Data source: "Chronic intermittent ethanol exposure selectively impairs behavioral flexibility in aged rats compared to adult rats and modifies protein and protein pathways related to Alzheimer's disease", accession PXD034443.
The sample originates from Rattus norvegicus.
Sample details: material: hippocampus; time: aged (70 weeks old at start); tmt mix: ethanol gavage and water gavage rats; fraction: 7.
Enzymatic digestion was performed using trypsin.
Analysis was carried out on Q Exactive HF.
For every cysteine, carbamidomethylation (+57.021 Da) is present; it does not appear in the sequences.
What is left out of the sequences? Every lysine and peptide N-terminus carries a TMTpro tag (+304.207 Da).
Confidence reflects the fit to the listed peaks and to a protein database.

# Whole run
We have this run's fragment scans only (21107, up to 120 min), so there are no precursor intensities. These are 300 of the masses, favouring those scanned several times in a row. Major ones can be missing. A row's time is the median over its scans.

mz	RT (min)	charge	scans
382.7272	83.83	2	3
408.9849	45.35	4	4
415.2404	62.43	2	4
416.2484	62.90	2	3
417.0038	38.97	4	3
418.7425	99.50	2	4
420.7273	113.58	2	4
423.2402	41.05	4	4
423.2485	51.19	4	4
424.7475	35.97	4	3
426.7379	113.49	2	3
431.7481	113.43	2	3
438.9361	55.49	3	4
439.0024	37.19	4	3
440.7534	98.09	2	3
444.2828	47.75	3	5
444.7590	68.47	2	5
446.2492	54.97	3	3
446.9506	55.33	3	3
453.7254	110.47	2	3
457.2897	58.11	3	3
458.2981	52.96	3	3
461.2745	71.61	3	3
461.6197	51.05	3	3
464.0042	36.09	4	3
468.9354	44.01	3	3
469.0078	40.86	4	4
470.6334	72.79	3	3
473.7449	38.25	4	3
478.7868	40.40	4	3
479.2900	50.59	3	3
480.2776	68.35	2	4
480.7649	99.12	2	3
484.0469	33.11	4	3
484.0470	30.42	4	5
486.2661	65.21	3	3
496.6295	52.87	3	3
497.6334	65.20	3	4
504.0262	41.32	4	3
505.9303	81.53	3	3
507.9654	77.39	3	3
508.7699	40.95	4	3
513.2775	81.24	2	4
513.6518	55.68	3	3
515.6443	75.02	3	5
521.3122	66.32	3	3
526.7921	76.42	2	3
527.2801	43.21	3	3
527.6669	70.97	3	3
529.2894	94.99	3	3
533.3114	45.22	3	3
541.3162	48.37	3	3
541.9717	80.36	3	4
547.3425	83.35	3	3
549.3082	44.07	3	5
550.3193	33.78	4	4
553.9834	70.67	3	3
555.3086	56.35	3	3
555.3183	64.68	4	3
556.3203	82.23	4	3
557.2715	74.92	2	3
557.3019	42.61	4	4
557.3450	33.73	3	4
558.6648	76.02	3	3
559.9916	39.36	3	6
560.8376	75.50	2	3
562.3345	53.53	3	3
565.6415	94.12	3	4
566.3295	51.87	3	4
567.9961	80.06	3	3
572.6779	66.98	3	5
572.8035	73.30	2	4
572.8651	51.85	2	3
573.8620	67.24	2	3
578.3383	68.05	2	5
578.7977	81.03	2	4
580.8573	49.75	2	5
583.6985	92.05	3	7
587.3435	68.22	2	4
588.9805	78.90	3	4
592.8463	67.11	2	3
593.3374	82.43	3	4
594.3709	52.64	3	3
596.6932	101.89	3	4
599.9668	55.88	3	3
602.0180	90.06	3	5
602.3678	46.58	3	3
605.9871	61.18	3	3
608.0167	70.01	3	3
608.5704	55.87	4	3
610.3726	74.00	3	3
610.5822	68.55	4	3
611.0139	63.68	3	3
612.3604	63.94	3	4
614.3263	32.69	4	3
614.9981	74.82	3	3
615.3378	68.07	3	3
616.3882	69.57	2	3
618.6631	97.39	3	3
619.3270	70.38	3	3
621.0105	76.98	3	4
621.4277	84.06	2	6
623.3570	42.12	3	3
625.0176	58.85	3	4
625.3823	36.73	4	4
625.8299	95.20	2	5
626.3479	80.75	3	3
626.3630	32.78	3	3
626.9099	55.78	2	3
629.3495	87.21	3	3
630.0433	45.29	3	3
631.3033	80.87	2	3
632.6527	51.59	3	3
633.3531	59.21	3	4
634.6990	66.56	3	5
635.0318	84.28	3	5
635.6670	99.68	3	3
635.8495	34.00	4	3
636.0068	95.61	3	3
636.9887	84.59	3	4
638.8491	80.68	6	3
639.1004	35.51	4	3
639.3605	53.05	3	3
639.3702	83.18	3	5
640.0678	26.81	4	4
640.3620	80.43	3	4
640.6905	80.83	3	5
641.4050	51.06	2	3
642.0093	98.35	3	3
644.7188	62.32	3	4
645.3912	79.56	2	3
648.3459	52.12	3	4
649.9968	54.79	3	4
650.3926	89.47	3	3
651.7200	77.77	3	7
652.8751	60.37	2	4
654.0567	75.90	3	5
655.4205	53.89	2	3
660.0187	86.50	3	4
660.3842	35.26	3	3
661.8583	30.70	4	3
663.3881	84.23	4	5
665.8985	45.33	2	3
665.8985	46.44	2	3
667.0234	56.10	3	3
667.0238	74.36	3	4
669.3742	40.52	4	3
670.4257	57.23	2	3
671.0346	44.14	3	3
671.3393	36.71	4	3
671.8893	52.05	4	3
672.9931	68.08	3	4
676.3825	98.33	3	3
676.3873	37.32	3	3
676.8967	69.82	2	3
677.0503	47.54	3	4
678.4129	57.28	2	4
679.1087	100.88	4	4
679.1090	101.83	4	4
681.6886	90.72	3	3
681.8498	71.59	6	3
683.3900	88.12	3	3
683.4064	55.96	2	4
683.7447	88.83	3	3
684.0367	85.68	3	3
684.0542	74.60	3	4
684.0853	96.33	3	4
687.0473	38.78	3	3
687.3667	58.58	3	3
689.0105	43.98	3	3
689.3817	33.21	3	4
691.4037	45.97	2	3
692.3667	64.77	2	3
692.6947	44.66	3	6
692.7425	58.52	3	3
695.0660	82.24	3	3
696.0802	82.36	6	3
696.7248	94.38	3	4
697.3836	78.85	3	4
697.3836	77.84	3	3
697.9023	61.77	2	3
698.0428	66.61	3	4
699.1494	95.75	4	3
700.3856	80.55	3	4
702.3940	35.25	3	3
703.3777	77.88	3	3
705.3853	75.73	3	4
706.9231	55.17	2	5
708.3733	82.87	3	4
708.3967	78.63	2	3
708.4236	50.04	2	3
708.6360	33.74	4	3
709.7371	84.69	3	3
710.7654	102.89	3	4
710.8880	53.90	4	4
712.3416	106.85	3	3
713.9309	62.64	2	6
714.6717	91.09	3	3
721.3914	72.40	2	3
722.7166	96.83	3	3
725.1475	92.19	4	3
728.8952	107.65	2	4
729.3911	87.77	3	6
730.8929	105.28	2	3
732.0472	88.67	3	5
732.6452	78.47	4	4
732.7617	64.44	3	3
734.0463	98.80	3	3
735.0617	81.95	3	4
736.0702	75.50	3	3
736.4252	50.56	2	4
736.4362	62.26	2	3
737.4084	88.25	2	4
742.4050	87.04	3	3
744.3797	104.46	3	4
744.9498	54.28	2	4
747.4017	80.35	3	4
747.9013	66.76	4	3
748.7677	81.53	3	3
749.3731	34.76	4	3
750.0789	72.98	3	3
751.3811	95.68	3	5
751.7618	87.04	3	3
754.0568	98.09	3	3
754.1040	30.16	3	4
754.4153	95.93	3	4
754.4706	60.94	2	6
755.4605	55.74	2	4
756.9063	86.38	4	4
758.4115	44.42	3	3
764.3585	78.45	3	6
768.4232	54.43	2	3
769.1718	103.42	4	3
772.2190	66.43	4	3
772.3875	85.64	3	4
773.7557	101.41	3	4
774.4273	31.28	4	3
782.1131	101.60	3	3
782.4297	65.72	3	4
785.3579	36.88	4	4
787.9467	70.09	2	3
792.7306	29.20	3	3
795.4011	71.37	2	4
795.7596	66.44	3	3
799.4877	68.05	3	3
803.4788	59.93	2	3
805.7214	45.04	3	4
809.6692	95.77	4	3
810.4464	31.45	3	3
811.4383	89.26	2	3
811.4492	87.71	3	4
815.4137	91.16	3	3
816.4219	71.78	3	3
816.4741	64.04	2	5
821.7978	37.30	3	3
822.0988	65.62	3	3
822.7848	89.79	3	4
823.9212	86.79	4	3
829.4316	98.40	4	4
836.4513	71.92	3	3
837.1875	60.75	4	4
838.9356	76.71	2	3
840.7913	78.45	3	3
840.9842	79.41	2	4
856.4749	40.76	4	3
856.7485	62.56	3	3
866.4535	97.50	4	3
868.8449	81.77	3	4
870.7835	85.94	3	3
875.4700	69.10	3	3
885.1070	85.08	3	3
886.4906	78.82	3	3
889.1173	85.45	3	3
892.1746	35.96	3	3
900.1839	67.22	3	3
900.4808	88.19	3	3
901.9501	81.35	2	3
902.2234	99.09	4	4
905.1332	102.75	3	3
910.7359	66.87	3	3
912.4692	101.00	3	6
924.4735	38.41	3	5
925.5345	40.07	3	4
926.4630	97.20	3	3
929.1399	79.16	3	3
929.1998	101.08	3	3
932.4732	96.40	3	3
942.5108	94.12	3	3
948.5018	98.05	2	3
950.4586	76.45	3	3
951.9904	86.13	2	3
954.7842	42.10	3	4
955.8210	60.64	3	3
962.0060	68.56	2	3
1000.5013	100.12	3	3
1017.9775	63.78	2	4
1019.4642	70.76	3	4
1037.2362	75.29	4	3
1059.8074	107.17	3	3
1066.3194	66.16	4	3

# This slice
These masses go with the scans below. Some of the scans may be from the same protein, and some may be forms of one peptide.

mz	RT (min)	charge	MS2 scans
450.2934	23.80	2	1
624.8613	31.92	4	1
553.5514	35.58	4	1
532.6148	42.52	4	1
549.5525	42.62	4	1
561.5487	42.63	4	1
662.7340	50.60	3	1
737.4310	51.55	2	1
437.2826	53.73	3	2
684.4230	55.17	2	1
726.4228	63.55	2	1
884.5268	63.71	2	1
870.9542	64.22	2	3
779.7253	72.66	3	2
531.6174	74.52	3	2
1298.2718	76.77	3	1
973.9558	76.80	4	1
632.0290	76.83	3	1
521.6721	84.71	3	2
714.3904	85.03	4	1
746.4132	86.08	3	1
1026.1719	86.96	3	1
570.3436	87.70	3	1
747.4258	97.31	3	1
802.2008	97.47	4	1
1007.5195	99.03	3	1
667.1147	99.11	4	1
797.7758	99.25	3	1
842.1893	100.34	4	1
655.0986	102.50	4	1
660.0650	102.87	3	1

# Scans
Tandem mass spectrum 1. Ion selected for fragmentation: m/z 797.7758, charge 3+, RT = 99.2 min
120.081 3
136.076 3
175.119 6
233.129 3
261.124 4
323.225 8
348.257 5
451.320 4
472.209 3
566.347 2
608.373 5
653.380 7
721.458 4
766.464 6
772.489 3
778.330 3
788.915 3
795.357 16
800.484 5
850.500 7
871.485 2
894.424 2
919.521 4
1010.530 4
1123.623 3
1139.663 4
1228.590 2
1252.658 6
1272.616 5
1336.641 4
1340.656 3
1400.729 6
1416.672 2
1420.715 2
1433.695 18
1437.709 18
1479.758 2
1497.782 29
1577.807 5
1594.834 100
Peptide call: GVFLECLEPYILSDK
Reliability: 99%
Protein: VPS8 subunit of CORVET complex (Vps8, A0A8I5XWN5)
Peaks accounted for:
  120.08 Imm-F
  136.08 Imm-Y
  451.32 y1
  566.35 y2
  608.37 b3
  653.38 y3
  721.46 b4
  766.46 y4
  850.50 b5
  1010.53 b6
  1123.62 b7
  1139.66 y7
  1252.66 b8

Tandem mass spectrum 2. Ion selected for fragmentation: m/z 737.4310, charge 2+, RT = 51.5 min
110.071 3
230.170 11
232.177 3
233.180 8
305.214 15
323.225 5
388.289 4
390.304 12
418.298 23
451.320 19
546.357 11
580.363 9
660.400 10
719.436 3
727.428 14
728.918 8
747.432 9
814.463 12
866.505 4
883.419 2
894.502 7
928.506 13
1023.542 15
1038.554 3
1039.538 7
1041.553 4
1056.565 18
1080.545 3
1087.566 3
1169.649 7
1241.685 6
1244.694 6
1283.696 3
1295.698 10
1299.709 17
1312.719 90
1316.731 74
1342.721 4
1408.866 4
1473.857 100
Peptide call: IQNSFEK
Reliability: 99%
Protein: Glycogen debranching enzyme (Agl, A6HVA9)
Peaks accounted for:
  305.21 tag ion
  390.30 a1
  418.30 b1
  451.32 y1
  546.36 b2
  580.36 y2
  660.40 b3
  719.44 a4
  727.43 y3
  728.92 precursor-NH3²⁺
  747.43 b4
  814.46 y4
  866.51 a5
  894.50 b5
  928.51 y5
  1023.54 b6
  1038.55 y6-H2O
  1039.54 y6-NH3
  1056.57 y6
  1473.86 precursor

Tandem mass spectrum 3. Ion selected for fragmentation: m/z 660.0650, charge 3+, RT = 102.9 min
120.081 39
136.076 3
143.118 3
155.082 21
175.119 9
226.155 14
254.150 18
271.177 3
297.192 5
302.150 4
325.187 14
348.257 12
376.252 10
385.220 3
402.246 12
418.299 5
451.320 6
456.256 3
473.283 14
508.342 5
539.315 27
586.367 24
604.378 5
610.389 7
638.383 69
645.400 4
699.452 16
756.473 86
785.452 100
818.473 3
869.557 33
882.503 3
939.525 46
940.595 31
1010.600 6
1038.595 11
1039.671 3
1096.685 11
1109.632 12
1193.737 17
Peptide call: AYVFPGVALGIIAGGIR
Reliability: 99%
Protein: Malic enzyme (Me3, A0A0G2K4C6)
Peaks accounted for:
  120.08 Imm-F
  136.08 Imm-Y
  155.08 internal PG
  175.12 y1
  254.15 internal PGV
  271.18 y2-NH3
  302.15 internal FPG
  325.19 internal PGVA
  348.26 a1
  376.25 b1
  385.22 y4-NH3
  402.25 y4
  456.26 y5-NH3
  473.28 y5
  539.32 b2
  586.37 y6
  610.39 a3
  638.38 b3
  699.45 y7
  756.47 y8
  785.45 b4
  869.56 y9
  882.50 b5
  939.53 b6
  940.60 y10
  1010.60 a7
  1038.60 b7
  1039.67 y11
  1096.69 y12
  1109.63 b8
  1193.74 y13

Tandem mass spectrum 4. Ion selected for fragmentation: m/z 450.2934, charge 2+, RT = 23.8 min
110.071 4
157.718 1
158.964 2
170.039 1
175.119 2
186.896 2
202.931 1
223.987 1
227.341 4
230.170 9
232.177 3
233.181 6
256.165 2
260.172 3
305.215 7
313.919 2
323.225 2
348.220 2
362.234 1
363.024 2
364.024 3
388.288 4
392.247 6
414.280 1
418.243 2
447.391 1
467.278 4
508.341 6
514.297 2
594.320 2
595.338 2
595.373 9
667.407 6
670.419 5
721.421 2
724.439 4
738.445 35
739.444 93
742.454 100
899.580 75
Peptide call: unknown

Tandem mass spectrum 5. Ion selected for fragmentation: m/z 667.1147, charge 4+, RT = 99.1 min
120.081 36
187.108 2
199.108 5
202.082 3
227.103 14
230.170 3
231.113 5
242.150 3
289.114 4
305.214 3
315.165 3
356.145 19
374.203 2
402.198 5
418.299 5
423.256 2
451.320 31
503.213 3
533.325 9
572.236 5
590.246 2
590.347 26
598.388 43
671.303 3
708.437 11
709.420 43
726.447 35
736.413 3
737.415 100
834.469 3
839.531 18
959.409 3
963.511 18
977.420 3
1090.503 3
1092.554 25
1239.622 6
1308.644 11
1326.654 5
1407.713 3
Peptide call: LDGFPEEFSVSSNIIQFK
Reliability: 99%
Protein: Potassium channel tetramerization domain containing 4 (Kctd4, D3ZXL9)
Peaks accounted for:
  120.08 Imm-F
  187.11 internal SV
  199.11 internal PE-CO
  202.08 internal SN
  227.10 internal PE
  242.15 internal IQ
  289.11 internal SSN
  305.21 tag ion
  315.17 internal SNI
  356.15 internal PEE
  402.20 internal SSNI
  418.30 b1
  451.32 y1
  503.21 internal FPEE
  533.33 b2
  590.25 internal PEEFS
  590.35 b3
  598.39 y2
  708.44 y3-H2O
  709.42 y3-NH3
  726.45 y3
  737.42 b4
  834.47 b5
  839.53 y4
  963.51 b6
  1092.55 b7
  1239.62 b8
  1308.64 b9-H2O
  1326.65 b9
  1407.71 b10-H2O

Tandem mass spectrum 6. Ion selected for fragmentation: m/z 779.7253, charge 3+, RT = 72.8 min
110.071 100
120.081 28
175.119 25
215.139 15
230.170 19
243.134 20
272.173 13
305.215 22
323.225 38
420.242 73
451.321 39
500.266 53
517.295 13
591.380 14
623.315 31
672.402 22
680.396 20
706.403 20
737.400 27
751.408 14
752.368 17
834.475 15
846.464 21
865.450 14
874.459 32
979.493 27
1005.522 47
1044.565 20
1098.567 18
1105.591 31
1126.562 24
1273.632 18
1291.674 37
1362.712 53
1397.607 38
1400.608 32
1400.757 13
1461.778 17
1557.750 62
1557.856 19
Peptide call: DPPHNNFFFFDGM[Oxidation]K
Reliability: 99%
Protein: SUMO-activating enzyme subunit 1 (Sae1, Q6AXQ0)
Peaks accounted for:
  110.07 Imm-H
  120.08 Imm-F
  305.22 tag ion
  420.24 b1
  451.32 y1
  517.30 b2
  591.38 y3-CH4SO
  706.40 y4-CH4SO
  751.41 b4
  865.45 b5
  979.49 b6
  1098.57 a7
  1126.56 b7
  1273.63 b8

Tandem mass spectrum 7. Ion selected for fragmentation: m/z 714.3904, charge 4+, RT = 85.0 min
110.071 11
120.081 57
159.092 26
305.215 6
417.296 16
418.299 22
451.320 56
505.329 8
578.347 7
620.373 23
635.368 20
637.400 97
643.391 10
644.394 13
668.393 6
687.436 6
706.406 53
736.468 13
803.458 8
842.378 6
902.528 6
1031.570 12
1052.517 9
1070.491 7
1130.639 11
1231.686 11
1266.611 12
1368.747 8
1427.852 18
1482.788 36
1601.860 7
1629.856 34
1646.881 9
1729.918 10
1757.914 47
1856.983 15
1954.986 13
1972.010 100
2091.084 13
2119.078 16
Peptide call: SSVGAPVEVTHNFQVDFVWK
Reliability: 99%
Protein: Regulator of nonsense transcripts 1 (Upf1, A0A0U1RS25)
Peaks accounted for:
  110.07 Imm-H
  120.08 Imm-F
  159.09 Imm-W
  305.22 tag ion
  451.32 y1
  578.35 b3
  620.37 y2-NH3
  635.37 b4
  637.40 y2
  706.41 b5
  736.47 y3
  803.46 b6
  902.53 b7
  1031.57 b8
  1130.64 b9
  1231.69 b10
  1368.75 b11
  1482.79 b12
  1601.86 a13
  1629.86 b13
  1729.92 a14
  1757.91 b14
  1856.98 b15
  1954.99 b16-NH3
  1972.01 b16
  2091.08 a17
  2119.08 b17

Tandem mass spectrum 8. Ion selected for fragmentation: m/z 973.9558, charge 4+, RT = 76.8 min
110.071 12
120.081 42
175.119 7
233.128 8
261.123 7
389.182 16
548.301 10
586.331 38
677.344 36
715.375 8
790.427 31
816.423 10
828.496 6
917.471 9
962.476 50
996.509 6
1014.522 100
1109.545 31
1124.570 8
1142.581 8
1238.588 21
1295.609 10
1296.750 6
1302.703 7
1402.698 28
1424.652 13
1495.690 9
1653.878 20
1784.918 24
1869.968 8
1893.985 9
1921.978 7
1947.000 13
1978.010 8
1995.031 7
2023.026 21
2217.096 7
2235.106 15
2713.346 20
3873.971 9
Peptide call: GGEELDGFEGEASSTSMISGASSPYQPTTEPVSQR
Reliability: 99%
Protein: CKLF-like MARVEL transmembrane domain containing 4 (Cmtm4, A0ABK0L8K2)
Peaks accounted for:
  120.08 Imm-F
  175.12 y1
  233.13 internal PY-CO
  261.12 internal PY
  389.18 internal PYQ
  548.30 b3
  586.33 y5
  677.34 b4
  715.38 y6
  790.43 b5
  816.42 y7
  917.47 y8
  962.48 b7
  996.51 y9-H2O
  1014.52 y9
  1109.55 b8
  1124.57 y10-H2O
  1142.58 y10
  1238.59 b9
  1295.61 b10
  1402.70 y12
  1424.65 b11
  1495.69 b12

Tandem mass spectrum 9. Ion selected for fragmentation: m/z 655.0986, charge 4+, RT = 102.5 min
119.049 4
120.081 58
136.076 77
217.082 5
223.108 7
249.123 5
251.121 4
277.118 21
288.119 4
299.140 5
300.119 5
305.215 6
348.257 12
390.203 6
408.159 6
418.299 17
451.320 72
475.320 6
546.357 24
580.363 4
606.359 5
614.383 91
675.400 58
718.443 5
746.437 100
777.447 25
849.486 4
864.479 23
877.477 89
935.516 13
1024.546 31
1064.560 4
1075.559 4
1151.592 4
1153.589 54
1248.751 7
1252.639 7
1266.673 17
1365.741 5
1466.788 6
Peptide call: LQEAMFELVTSEASYYK
Reliability: 99%
Protein: Ephexin-1 (Ngef, Q5BKC9)
Peaks accounted for:
  120.08 Imm-F
  136.08 Imm-Y
  217.08 internal SE
  249.12 internal FE-CO
  277.12 internal FE
  288.12 internal SEA
  305.22 tag ion
  390.20 internal FEL
  408.16 internal MFE
  418.30 b1
  451.32 y1
  546.36 b2
  614.38 y2
  675.40 b3
  718.44 a4
  746.44 b4
  777.45 y3
  849.49 a5
  864.48 y4
  877.48 b5
  935.52 y5
  1024.55 b6
  1064.56 y6
  1151.59 y7
  1153.59 b7
  1252.64 y8
  1266.67 b8
  1365.74 b9
  1466.79 b10

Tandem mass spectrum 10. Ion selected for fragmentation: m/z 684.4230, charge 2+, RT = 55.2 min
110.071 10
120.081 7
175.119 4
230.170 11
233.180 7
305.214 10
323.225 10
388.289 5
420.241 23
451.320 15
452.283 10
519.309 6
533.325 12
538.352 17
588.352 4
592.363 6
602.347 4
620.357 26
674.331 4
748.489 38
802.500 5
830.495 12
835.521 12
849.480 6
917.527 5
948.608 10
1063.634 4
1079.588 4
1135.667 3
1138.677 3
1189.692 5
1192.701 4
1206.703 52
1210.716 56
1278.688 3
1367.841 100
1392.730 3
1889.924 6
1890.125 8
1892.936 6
Peptide call: DLSPISK
Reliability: 99%
Protein: Voltage-dependent calcium channel gamma-3 subunit (Cacng3, Q8VHX0)
Peaks accounted for:
  305.21 tag ion
  420.24 b1
  451.32 y1
  533.33 b2
  538.35 y2
  592.36 a3
  602.35 b3-H2O
  620.36 b3
  748.49 y4
  802.50 a5
  830.50 b5
  835.52 y5
  917.53 b6
  948.61 y6
  1367.84 precursor

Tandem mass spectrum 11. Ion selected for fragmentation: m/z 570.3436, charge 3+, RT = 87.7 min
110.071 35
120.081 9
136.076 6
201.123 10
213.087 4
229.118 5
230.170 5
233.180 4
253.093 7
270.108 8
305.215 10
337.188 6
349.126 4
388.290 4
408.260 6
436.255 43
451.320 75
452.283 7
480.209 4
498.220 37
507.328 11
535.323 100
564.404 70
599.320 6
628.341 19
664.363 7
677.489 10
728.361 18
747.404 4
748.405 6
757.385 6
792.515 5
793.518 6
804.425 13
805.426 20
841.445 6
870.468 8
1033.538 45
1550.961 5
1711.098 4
Peptide call: MVPN[Deamidated]GLDILK
Reliability: 95%
Protein: Glycogen debranching enzyme (Agl, A6HVA9)
Peaks accounted for:
  201.12 internal LD-CO
  213.09 internal PN[Deamidated]
  229.12 internal LD
  270.11 internal PN[Deamidated]G
  305.22 tag ion
  408.26 a1
  436.26 b1
  451.32 y1
  498.22 internal PN[Deamidated]GLD
  507.33 a2
  535.32 b2
  564.40 y2
  677.49 y3
  747.40 b4
  792.52 y4
  804.43 b5

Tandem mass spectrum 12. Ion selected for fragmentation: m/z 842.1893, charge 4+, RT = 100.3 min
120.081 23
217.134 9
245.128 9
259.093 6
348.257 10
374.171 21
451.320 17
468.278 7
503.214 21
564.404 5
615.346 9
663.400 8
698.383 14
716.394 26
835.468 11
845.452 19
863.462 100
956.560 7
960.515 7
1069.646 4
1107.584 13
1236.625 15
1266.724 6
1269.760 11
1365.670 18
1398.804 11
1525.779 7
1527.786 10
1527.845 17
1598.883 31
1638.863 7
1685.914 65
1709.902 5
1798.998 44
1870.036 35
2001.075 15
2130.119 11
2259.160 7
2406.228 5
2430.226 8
Peptide call: YFTFPFEEMALSAEESLLHRPDK
Reliability: 99%
Protein: Glycogen debranching enzyme (Agl, A6HVA9)
Peaks accounted for:
  120.08 Imm-F
  217.13 internal FP-CO
  245.13 internal FP
  259.09 internal EE
  374.17 internal PFE
  451.32 y1
  468.28 b1
  503.21 internal PFEE
  615.35 b2
  663.40 y3
  698.38 b3-H2O
  716.39 b3
  835.47 a4
  845.45 b4-H2O
  863.46 b4
  956.56 y5
  960.52 b5
  1069.65 y6
  1107.58 b6
  1236.63 b7
  1269.76 y8
  1365.67 b8
  1398.80 y9
  1527.85 y10
  1598.88 y11
  1685.91 y12
  1799.00 y13
  1870.04 y14
  2001.08 y15
  2130.12 y16
  2259.16 y17
  2406.23 y18

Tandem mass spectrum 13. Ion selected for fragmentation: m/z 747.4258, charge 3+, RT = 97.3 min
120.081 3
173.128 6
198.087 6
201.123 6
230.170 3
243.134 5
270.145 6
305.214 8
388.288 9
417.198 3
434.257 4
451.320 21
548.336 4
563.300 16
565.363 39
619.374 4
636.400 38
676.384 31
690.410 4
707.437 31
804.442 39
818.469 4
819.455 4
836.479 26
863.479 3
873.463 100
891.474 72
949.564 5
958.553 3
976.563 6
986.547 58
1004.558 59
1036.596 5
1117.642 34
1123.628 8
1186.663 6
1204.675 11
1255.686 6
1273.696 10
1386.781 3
Peptide call: EELQSLISSLEAANK
Reliability: 99%
Protein: COMM domain containing 8 (Commd8, F7EMP1)
Peaks accounted for:
  173.13 internal SL-CO
  201.12 internal SL
  243.13 internal EL
  305.21 tag ion
  417.20 internal SSLE
  434.26 b1
  451.32 y1
  548.34 y2-NH3
  563.30 b2
  565.36 y2
  619.37 y3-NH3
  636.40 y3
  676.38 b3
  690.41 y4-NH3
  707.44 y4
  804.44 b4
  818.47 y5-H2O
  819.46 y5-NH3
  836.48 y5
  863.48 a5
  873.46 b5-H2O
  891.47 b5
  949.56 y6
  976.56 a6
  986.55 b6-H2O
  1004.56 b6
  1036.60 y7
  1117.64 b7
  1123.63 y8
  1186.66 b8-H2O
  1204.68 b8
  1273.70 b9-H2O
  1386.78 b10-H2O

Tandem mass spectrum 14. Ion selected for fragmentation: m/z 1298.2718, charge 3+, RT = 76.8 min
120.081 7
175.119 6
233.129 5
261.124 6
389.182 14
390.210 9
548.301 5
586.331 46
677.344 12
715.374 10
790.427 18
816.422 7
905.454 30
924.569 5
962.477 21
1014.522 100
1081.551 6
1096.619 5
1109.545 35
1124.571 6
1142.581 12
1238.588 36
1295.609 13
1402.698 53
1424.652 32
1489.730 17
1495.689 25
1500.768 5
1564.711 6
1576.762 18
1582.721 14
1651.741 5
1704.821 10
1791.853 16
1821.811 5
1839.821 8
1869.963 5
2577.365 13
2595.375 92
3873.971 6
Same neutral mass as scan 8, at another charge and at about the same time. Shared peaks include scan 8's b12, y1, y5, y6, y7, y9, y10 and y12.
Peptide call: GGEELDGFEGEASSTSMISGASSPYQPTTEPVSQR
Reliability: 99%
Protein: CKLF-like MARVEL transmembrane domain containing 4 (Cmtm4, A0ABK0L8K2)
Peaks accounted for:
  120.08 Imm-F
  175.12 y1
  233.13 internal PY-CO
  261.12 internal PY
  389.18 internal PYQ
  390.21 y3
  548.30 b3
  586.33 y5
  677.34 b4
  715.37 y6
  790.43 b5
  816.42 y7
  905.45 b6
  962.48 b7
  1014.52 y9
  1081.55 a8
  1109.55 b8
  1124.57 y10-H2O
  1142.58 y10
  1238.59 b9
  1295.61 b10
  1402.70 y12
  1424.65 b11
  1489.73 y13
  1495.69 b12
  1564.71 b13-H2O
  1576.76 y14
  1582.72 b13
  1651.74 b14-H2O
  1704.82 y16
  1791.85 y17
  1839.82 b16-H2O

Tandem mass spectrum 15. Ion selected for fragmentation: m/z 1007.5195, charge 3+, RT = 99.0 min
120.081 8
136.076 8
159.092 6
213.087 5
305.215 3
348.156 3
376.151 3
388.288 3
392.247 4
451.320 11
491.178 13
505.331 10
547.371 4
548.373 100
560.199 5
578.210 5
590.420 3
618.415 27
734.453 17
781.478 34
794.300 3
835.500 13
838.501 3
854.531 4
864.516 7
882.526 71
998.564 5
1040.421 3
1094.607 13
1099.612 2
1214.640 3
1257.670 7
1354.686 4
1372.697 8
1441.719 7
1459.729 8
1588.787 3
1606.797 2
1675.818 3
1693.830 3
Peptide call: SLIYTPDYDSFSLDTYTWPK
Reliability: 99%
Protein: Malic enzyme (Me3, A0A0G2K4C6)
Peaks accounted for:
  120.08 Imm-F
  136.08 Imm-Y
  159.09 Imm-W
  213.09 internal PD
  305.22 tag ion
  376.15 internal PDY
  392.25 b1
  451.32 y1
  491.18 internal PDYD
  505.33 b2
  548.37 y2
  578.21 internal PDYDS
  590.42 a3
  618.42 b3
  734.45 y3
  781.48 b4
  835.50 y4
  854.53 a5
  864.52 b5-H2O
  882.53 b5
  998.56 y5
  1094.61 b7
  1099.61 y6
  1214.64 y7
  1257.67 b8
  1354.69 b9-H2O
  1372.70 b9
  1441.72 b10-H2O
  1459.73 b10
  1588.79 b11-H2O
  1606.80 b11
  1675.82 b12-H2O
  1693.83 b12

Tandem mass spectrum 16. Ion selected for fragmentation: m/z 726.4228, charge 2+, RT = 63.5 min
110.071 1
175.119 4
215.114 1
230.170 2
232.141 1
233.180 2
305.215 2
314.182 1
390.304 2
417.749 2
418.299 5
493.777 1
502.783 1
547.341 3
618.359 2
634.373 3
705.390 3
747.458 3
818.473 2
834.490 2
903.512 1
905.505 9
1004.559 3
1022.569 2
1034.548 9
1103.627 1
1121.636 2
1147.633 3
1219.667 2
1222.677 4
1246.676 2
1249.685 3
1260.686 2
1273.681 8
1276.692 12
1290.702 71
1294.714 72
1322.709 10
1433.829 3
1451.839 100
Peptide call: LESISSTVVGR
Reliability: 99%
Protein: BTB/POZ domain-containing protein 8 (Btbd8, D4A0X3)
Peaks accounted for:
  175.12 y1
  215.11 y2-NH3
  232.14 y2
  305.22 tag ion
  314.18 y3-NH3
  390.30 a1
  418.30 b1
  547.34 b2
  618.36 y6
  634.37 b3
  705.39 y7
  747.46 b4
  818.47 y8
  834.49 b5
  903.51 b6-H2O
  905.51 y9
  1004.56 b7-H2O
  1022.57 b7
  1034.55 y10
  1103.63 b8-H2O
  1121.64 b8
  1451.84 precursor

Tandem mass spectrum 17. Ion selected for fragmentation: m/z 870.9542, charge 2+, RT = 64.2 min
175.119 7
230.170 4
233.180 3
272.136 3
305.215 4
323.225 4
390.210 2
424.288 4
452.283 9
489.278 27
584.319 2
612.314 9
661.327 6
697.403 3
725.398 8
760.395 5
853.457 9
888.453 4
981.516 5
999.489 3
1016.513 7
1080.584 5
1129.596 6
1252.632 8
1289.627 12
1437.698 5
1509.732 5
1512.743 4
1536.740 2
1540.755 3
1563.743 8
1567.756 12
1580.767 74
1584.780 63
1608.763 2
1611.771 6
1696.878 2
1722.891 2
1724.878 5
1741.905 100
Peptide call: FCIQQVGDVTNR
Reliability: 99%
Protein: Receptor-type tyrosine-protein phosphatase alpha (Ptpra, Q03348)
Peaks accounted for:
  175.12 y1
  272.14 y2-NH3
  305.22 tag ion
  390.21 y3
  424.29 a1
  452.28 b1
  489.28 y4
  584.32 a2
  612.31 b2
  661.33 y6
  697.40 a3
  725.40 b3
  760.40 y7
  853.46 b4
  888.45 y8
  981.52 b5
  999.49 y9-NH3
  1016.51 y9
  1080.58 b6
  1129.60 y10
  1252.63 b8
  1289.63 y11

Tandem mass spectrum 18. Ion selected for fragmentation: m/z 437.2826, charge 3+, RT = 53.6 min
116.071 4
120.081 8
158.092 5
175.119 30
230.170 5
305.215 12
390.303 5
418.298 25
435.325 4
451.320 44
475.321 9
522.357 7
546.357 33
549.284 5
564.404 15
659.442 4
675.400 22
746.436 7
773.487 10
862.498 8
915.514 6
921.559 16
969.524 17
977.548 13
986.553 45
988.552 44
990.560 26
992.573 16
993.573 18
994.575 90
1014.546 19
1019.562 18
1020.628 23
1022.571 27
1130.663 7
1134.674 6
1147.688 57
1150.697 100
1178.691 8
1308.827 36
Peptide call: LGAEIAK
Reliability: 95%
Protein: SUMO-activating enzyme subunit 1 (Sae1, Q6AXQ0)
Peaks accounted for:
  305.22 tag ion
  390.30 a1
  418.30 b1
  451.32 y1
  475.32 b2
  522.36 y2
  546.36 b3
  675.40 b4

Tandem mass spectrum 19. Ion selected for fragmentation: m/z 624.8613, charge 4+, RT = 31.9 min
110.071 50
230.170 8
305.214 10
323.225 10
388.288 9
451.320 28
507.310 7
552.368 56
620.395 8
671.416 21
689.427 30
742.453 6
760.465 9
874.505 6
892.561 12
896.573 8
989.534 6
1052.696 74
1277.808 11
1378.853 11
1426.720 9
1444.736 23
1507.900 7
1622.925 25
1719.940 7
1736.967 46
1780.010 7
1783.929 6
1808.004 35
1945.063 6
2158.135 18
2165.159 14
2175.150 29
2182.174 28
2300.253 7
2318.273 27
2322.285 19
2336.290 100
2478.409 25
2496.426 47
Peptide call: TTIKPQTEN[Deamidated]NAHTK
Reliability: 95%
Protein: BTB/POZ domain-containing protein 8 (Btbd8, D4A0X3)
Peaks accounted for:
  110.07 Imm-H
  305.21 tag ion
  451.32 y1
  507.31 b2
  552.37 y2
  620.40 b3
  671.42 y3-H2O
  689.43 y3
  742.45 y4-H2O
  760.47 y4
  874.51 y5
  989.53 y6
  1052.70 b4
  1277.81 b6
  1378.85 b7
  1426.72 y10-H2O
  1444.74 y10
  1507.90 b8
  1622.93 b9
  1719.94 b10-NH3
  1736.97 b10
  1780.01 a11
  1808.00 b11
  1945.06 b12
  2496.43 precursor

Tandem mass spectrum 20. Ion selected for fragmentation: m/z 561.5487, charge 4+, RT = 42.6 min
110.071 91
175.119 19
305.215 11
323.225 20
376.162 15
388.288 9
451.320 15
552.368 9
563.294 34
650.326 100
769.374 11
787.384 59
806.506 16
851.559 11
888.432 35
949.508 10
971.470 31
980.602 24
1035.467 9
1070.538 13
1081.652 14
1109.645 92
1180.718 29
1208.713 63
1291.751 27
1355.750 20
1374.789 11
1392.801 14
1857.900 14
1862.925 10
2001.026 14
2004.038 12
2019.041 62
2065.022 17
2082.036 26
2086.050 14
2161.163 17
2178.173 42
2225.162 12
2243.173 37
Peptide call: KNEEVM[Oxidation]THSGLW[Dioxidation]R
Reliability: 90%
Protein: Voltage-dependent calcium channel gamma-3 subunit (Cacng3, Q8VHX0) (or a close relative)
Peaks accounted for:
  110.07 Imm-H
  175.12 y1
  305.22 tag ion
  376.16 y2-NH3
  563.29 y4
  650.33 y5
  769.37 y6-H2O
  787.38 y6
  851.56 b2
  888.43 y7
  971.47 y8-CH4SO
  980.60 b3
  1035.47 y8
  1070.54 y9-CH4SO
  1081.65 a4
  1109.65 b4
  1180.72 a5
  1208.71 b5
  1291.75 b6-CH4SO
  1355.75 b6
  1392.80 b7-CH4SO
  2243.17 precursor

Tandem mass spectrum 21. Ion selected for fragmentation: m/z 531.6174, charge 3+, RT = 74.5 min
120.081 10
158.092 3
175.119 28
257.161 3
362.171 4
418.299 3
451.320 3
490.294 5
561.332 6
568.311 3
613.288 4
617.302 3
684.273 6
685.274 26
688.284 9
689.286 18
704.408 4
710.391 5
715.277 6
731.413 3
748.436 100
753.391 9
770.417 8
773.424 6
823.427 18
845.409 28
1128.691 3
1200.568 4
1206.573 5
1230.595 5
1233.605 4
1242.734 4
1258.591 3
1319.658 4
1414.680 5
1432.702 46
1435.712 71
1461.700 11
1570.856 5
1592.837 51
Peptide call: AGGAFDPYTLVR + a sodium ion in place of a proton (+21.982 Da) (site open)
Reliability: 90%
Protein: Synaptogyrin-1 (Syngr1, Q62876)
Peaks accounted for:
  120.08 Imm-F
  158.09 y1-NH3
  175.12 y1
  257.16 y2-NH3
  362.17 internal PYT
  490.29 b3
  561.33 b4
  731.41 y6-NH3
  748.44 y6
  845.41 b6
  1200.57 y11-NH3
  1206.57 b9
  1319.66 b10
  1592.84 precursor

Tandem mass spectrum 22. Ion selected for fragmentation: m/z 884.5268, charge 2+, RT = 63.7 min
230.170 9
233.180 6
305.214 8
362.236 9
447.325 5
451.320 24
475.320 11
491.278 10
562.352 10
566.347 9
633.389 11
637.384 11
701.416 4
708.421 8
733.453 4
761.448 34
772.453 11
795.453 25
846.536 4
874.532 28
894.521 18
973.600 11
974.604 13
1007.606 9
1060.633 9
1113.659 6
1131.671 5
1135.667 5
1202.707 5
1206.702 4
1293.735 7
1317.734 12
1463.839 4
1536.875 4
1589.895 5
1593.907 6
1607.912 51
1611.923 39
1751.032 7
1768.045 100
Peptide call: GISAQIVSAADK
Reliability: 99%
Protein: VPS8 subunit of CORVET complex (Vps8, A0A8I5XWN5)
Peaks accounted for:
  305.21 tag ion
  362.24 b1
  447.33 a2
  451.32 y1
  475.32 b2
  562.35 b3
  566.35 y2
  633.39 b4
  637.38 y3
  708.42 y4
  733.45 a5
  761.45 b5
  795.45 y5
  846.54 a6
  874.53 b6
  894.52 y6
  973.60 b7
  974.60 b7 13C
  1007.61 y7
  1060.63 b8
  1113.66 b9-H2O
  1131.67 b9
  1135.67 y8
  1202.71 b10
  1206.70 y9
  1293.74 y10
  1317.73 b11
  1768.05 precursor

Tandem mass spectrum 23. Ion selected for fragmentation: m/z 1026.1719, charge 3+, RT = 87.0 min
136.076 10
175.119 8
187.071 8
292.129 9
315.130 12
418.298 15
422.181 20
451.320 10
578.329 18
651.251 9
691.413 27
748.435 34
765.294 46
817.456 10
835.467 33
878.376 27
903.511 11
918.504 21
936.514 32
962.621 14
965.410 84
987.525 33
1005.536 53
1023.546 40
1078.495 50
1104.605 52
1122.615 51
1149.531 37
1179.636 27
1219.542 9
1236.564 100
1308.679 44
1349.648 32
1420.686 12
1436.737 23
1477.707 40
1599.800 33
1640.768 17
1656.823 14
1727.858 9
Peptide call: LCLGSTSVGEQYGAISALSINNDCSR
Reliability: 99%
Protein: VPS8 subunit of CORVET complex (Vps8, A0A8I5XWN5)
Peaks accounted for:
  136.08 Imm-Y
  175.12 y1
  187.07 internal GE
  292.13 internal QY
  315.13 internal GEQ
  418.30 b1
  422.18 y3
  578.33 b2
  651.25 y5
  691.41 b3
  748.44 b4
  765.29 y6
  817.46 b5-H2O
  835.47 b5
  878.38 y7
  918.50 b6-H2O
  936.51 b6
  965.41 y8
  1005.54 b7-H2O
  1023.55 b7
  1078.50 y9
  1104.61 b8-H2O
  1122.62 b8
  1149.53 y10
  1179.64 b9
  1219.54 y11-NH3
  1236.56 y11
  1308.68 b10
  1349.65 y12
  1420.69 y13
  1436.74 b11
  1477.71 y14
  1599.80 b12
  1640.77 y15
  1656.82 b13
  1727.86 b14

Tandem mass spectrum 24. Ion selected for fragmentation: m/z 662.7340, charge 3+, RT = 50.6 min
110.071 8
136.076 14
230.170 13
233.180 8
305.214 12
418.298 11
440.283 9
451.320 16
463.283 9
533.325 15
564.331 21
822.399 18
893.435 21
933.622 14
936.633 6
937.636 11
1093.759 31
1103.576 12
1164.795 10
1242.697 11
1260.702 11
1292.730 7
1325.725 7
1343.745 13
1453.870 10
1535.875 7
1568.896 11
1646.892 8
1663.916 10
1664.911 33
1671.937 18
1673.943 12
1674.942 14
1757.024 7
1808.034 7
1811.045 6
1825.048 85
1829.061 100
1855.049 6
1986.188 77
Peptide call: IDCEAPLKK
Reliability: 99%
Protein: Zinc finger protein neuro-d4 (Dpf1, P56163)
Peaks accounted for:
  305.21 tag ion
  418.30 b1
  451.32 y1
  533.33 b2
  822.40 b4
  893.44 b5
  1093.76 y4
  1103.58 b7
  1164.80 y5
  1453.87 y7
  1535.88 b8
  1568.90 y8
  1986.19 precursor

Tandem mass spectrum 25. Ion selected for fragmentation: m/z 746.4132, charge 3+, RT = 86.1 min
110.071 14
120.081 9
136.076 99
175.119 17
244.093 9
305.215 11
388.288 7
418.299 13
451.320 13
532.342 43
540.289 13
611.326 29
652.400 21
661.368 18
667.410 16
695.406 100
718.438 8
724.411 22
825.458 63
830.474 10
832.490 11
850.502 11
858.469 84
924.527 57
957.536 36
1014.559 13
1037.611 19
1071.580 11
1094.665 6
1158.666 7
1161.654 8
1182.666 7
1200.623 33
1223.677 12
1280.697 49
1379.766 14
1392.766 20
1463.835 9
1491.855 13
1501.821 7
Peptide call: LNYYVGGEIVTIAHLDR
Reliability: 99%
Protein: Coatomer subunit beta' (Copb2, O35142)
Peaks accounted for:
  110.07 Imm-H
  136.08 Imm-Y
  175.12 y1
  244.09 internal GGE
  305.22 tag ion
  418.30 b1
  532.34 b2
  540.29 y4
  611.33 y5
  667.41 a3
  695.41 b3
  724.41 y6
  825.46 y7
  830.47 a4
  858.47 b4
  924.53 y8
  957.54 b5
  1014.56 b6
  1037.61 y9
  1071.58 b7
  1200.62 b8
  1223.68 y11
  1280.70 y12
  1379.77 y13

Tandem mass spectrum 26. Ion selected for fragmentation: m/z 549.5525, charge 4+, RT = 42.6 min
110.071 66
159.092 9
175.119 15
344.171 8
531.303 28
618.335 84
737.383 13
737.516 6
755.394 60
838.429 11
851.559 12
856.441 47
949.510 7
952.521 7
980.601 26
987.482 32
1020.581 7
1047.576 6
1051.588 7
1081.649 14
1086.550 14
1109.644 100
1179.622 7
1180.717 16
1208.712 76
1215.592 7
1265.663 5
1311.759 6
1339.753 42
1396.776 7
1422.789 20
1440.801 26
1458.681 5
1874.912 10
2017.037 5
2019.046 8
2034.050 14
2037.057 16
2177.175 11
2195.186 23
Compared with scan 20, this peptide measures about 47.98 Da lighter. Recurring here: that scan's b2, b3, b4, b5 and y1. Moved by the same mass: that scan's y8 to 987.48.
Peptide call: KNEEVMTHSGLWR
Reliability: 99%
Protein: Voltage-dependent calcium channel gamma-3 subunit (Cacng3, Q8VHX0) (or a close relative)
Peaks accounted for:
  110.07 Imm-H
  159.09 Imm-W
  175.12 y1
  344.17 y2-NH3
  531.30 y4
  618.34 y5
  737.38 y6-H2O
  737.52 b1
  755.39 y6
  838.43 y7-H2O
  851.56 b2
  856.44 y7
  980.60 b3
  987.48 y8
  1081.65 a4
  1086.55 y9
  1109.64 b4
  1180.72 a5
  1208.71 b5
  1215.59 y10
  1311.76 a6
  1339.75 b6
  1422.79 b7-H2O
  1440.80 b7
  1458.68 y12
  2195.19 precursor

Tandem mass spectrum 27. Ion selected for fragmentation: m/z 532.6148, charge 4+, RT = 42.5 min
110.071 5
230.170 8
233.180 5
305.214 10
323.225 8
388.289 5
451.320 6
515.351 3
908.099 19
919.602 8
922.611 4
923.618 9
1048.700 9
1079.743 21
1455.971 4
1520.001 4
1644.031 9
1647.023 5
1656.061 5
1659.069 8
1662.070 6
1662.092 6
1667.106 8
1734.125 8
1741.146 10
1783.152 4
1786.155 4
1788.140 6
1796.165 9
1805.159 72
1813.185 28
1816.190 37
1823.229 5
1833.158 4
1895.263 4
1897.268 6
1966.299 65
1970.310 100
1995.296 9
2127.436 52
Peptide call: PLTKPVKK
Reliability: 65%
Competing matches: something unlisted (confidence 35%)
Protein: Cell cycle exit and neuronal differentiation protein 1 (Cend1, Q5FVI4), if the peptide is right
Peaks accounted for:
  305.21 tag ion
  451.32 y1
  515.35 b2
  1048.70 b4
  1079.74 y4
  2127.44 precursor

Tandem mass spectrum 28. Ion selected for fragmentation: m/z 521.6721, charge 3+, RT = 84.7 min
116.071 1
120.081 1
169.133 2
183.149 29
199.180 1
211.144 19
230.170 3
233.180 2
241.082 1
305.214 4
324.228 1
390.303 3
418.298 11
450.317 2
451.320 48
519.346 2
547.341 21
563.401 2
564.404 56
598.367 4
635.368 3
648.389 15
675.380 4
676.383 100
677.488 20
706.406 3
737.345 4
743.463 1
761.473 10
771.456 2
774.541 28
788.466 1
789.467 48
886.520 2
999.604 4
Peptide call: LEEIPLIK
Reliability: 99%
Protein: Eukaryotic translation initiation factor 3 subunit A (Eif3a, Q1JU68)
Peaks accounted for:
  183.15 internal IP-CO
  211.14 internal IP
  305.21 tag ion
  324.23 internal IPL
  390.30 a1
  418.30 b1
  451.32 y1
  519.35 a2
  547.34 b2
  564.40 y2
  648.39 a3
  676.38 b3
  677.49 y3
  761.47 a4
  771.46 b4-H2O
  774.54 y4
  789.47 b4
  886.52 b5
  999.60 b6

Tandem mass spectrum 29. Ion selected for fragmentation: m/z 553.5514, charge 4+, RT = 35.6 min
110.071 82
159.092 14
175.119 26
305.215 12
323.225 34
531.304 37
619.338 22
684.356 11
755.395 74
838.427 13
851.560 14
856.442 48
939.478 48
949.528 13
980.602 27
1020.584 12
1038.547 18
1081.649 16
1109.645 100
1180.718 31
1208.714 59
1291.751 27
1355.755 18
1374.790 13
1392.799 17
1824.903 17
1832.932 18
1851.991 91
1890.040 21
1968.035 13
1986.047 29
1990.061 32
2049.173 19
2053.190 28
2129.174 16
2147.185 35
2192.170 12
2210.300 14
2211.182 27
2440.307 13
Against scan 26, this peptide measures about 16.00 Da heavier. Recurring here: that scan's b2, b3, b4, b5, y1, y4, y6 and y7. Shifted by that mass: that scan's b6 to 1355.76.
Peptide call: KNEEVM[Oxidation]THSGLWR
Reliability: 99%
Protein: Voltage-dependent calcium channel gamma-3 subunit (Cacng3, Q8VHX0) (or a close relative)
Peaks accounted for:
  110.07 Imm-H
  159.09 Imm-W
  175.12 y1
  305.22 tag ion
  531.30 y4
  755.40 y6
  838.43 y7-H2O
  851.56 b2
  856.44 y7
  939.48 y8-CH4SO
  980.60 b3
  1038.55 y9-CH4SO
  1081.65 a4
  1109.65 b4
  1180.72 a5
  1208.71 b5
  1291.75 b6-CH4SO
  1355.76 b6
  1392.80 b7-CH4SO
  2211.18 precursor

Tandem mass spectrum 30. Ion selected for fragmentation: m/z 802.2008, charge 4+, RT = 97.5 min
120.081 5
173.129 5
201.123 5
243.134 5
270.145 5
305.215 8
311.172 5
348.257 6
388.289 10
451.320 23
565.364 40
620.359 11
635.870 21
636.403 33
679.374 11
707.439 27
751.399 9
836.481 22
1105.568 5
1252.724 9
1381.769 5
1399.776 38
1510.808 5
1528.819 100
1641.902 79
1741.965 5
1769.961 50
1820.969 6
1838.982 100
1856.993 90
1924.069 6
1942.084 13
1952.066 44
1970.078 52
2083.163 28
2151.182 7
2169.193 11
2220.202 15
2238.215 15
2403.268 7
Compared with scan 13, this peptide measures about 965.52 Da heavier. Shared peaks include scan 13's y1, y2, y3, y4 and y5. Shifted by that mass: scan 13's b1 to 1399.78 (b7 here), b2 to 1528.82 (b8 here), b3 to 1641.90 (b9 here), b4 to 1769.96 (b10 here), b5 to 1856.99 (b11 here).
Peptide call: SVEMSKEELQSLISSLEAANK
Reliability: 99%
Protein: COMM domain containing 8 (Commd8, F7EMP1)
Peaks accounted for:
  173.13 internal SL-CO
  201.12 internal SL
  243.13 internal EL
  305.22 tag ion
  451.32 y1
  565.36 y2
  620.36 b3
  635.87 b6²⁺
  636.40 y3
  707.44 y4
  751.40 b4
  836.48 y5
  1252.72 b6-H2O
  1381.77 b7-H2O
  1399.78 b7
  1510.81 b8-H2O
  1528.82 b8
  1641.90 b9
  1741.97 a10
  1769.96 b10
  1838.98 b11-H2O
  1856.99 b11
  1942.08 a12
  1952.07 b12-H2O
  1970.08 b12
  2083.16 b13

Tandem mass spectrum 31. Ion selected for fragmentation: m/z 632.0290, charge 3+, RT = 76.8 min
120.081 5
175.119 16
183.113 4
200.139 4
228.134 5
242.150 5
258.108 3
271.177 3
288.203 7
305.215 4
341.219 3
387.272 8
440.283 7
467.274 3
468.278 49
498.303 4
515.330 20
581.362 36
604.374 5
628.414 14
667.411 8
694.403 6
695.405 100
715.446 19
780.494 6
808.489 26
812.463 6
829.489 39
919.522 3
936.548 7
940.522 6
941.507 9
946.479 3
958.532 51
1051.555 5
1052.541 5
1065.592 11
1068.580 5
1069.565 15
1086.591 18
Peptide call: YLNLQENSIQVIR
Reliability: 99%
Protein: Leucine-rich repeat-containing protein 4B (Lrrc4b, P0CC10)
Peaks accounted for:
  175.12 y1
  200.14 internal LN-CO
  228.13 internal LN
  242.15 internal LQ
  258.11 internal QE
  271.18 y2-NH3
  288.20 y2
  305.22 tag ion
  341.22 internal LNL
  387.27 y3
  440.28 a1
  468.28 b1
  498.30 y4-NH3
  515.33 y4
  581.36 b2
  628.41 y5
  667.41 a3
  695.41 b3
  715.45 y6
  780.49 a4
  808.49 b4
  812.46 y7-NH3
  829.49 y7
  919.52 b5-NH3
  936.55 b5
  940.52 y8-H2O
  941.51 y8-NH3
  958.53 y8
  1065.59 b6
  1068.58 y9-H2O
  1069.57 y9-NH3
  1086.59 y9

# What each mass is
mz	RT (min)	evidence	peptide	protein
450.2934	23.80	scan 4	unassigned	-
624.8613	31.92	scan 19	TTIKPQTEN[Deamidated]NAHTK	Btbd8
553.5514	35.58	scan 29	KNEEVM[Oxidation]THSGLWR	Cacng3 (or a close relative)
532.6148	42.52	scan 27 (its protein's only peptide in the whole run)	PLTKPVKK (uncertain)	Cend1, if the peptide is right (rests on one peptide)
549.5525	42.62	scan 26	KNEEVMTHSGLWR	Cacng3 (or a close relative)
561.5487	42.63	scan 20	KNEEVM[Oxidation]THSGLW[Dioxidation]R	Cacng3 (or a close relative)
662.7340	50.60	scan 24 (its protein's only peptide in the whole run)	IDCEAPLKK	Dpf1 (rests on one peptide)
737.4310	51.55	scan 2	IQNSFEK	Agl
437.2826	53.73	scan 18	LGAEIAK	Sae1
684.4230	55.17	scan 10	DLSPISK	Cacng3
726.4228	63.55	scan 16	LESISSTVVGR	Btbd8
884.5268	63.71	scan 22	GISAQIVSAADK	Vps8
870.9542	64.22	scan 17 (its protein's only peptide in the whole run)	FCIQQVGDVTNR	Ptpra (rests on one peptide)
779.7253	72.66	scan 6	DPPHNNFFFFDGM[Oxidation]K	Sae1
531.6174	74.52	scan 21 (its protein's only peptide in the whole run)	AGGAFDPYTLVR, carrying a sodium ion in place of a proton (+21.982 Da) at an undetermined site	Syngr1 (rests on one peptide)
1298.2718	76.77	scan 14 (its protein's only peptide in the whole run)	GGEELDGFEGEASSTSMISGASSPYQPTTEPVSQR	Cmtm4 (rests on one peptide)
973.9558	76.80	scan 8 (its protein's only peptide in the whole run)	GGEELDGFEGEASSTSMISGASSPYQPTTEPVSQR	Cmtm4 (rests on one peptide)
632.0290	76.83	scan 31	YLNLQENSIQVIR	Lrrc4b
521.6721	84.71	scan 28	LEEIPLIK	Eif3a
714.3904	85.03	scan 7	SSVGAPVEVTHNFQVDFVWK	Upf1
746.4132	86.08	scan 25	LNYYVGGEIVTIAHLDR	Copb2
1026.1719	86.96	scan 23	LCLGSTSVGEQYGAISALSINNDCSR	Vps8
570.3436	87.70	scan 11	MVPN[Deamidated]GLDILK	Agl
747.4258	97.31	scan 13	EELQSLISSLEAANK	Commd8
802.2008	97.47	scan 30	SVEMSKEELQSLISSLEAANK	Commd8
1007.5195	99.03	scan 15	SLIYTPDYDSFSLDTYTWPK	Me3
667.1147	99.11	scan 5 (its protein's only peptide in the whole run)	LDGFPEEFSVSSNIIQFK	Kctd4 (rests on one peptide)
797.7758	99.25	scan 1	GVFLECLEPYILSDK	Vps8
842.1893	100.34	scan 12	YFTFPFEEMALSAEESLLHRPDK	Agl
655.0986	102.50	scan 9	LQEAMFELVTSEASYYK	Ngef
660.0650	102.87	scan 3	AYVFPGVALGIIAGGIR	Me3

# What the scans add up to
- Scans 1, 22 and 23: 3 peptides of VPS8 subunit of CORVET complex (Vps8, A0A8I5XWN5). These scans cover residues 140-151, 186-211 and 611-625 of its 1431 residues.
- Scans 2, 11 and 12: 3 peptides of Glycogen debranching enzyme (Agl, A6HVA9). These scans cover residues 429-451, 1167-1176 and 1331-1337 of its 1532 residues.
- Scans 3 and 15: 2 peptides of Malic enzyme (Me3, A0A0G2K4C6). These scans cover residues 544-560 and 631-650 of its 658 residues.
- Scans 6 and 18: 2 peptides of SUMO-activating enzyme subunit 1 (Sae1, Q6AXQ0). These scans cover residues 50-56 and 325-338 of its 349 residues.
- Scans 10, 20, 26 and 29: 2 peptides of Voltage-dependent calcium channel gamma-3 subunit (Cacng3, Q8VHX0). These scans cover residues 53-65 and 246-252 of its 315 residues. 1 of the peptides could also come from a close relative.
- Scans 13 and 30: 2 peptides of COMM domain containing 8 (Commd8, F7EMP1). These scans cover residues 157-177 of its 183 residues.
- Scans 16 and 19: 2 peptides of BTB/POZ domain-containing protein 8 (Btbd8, D4A0X3). These scans cover residues 627-651 of its 1749 residues.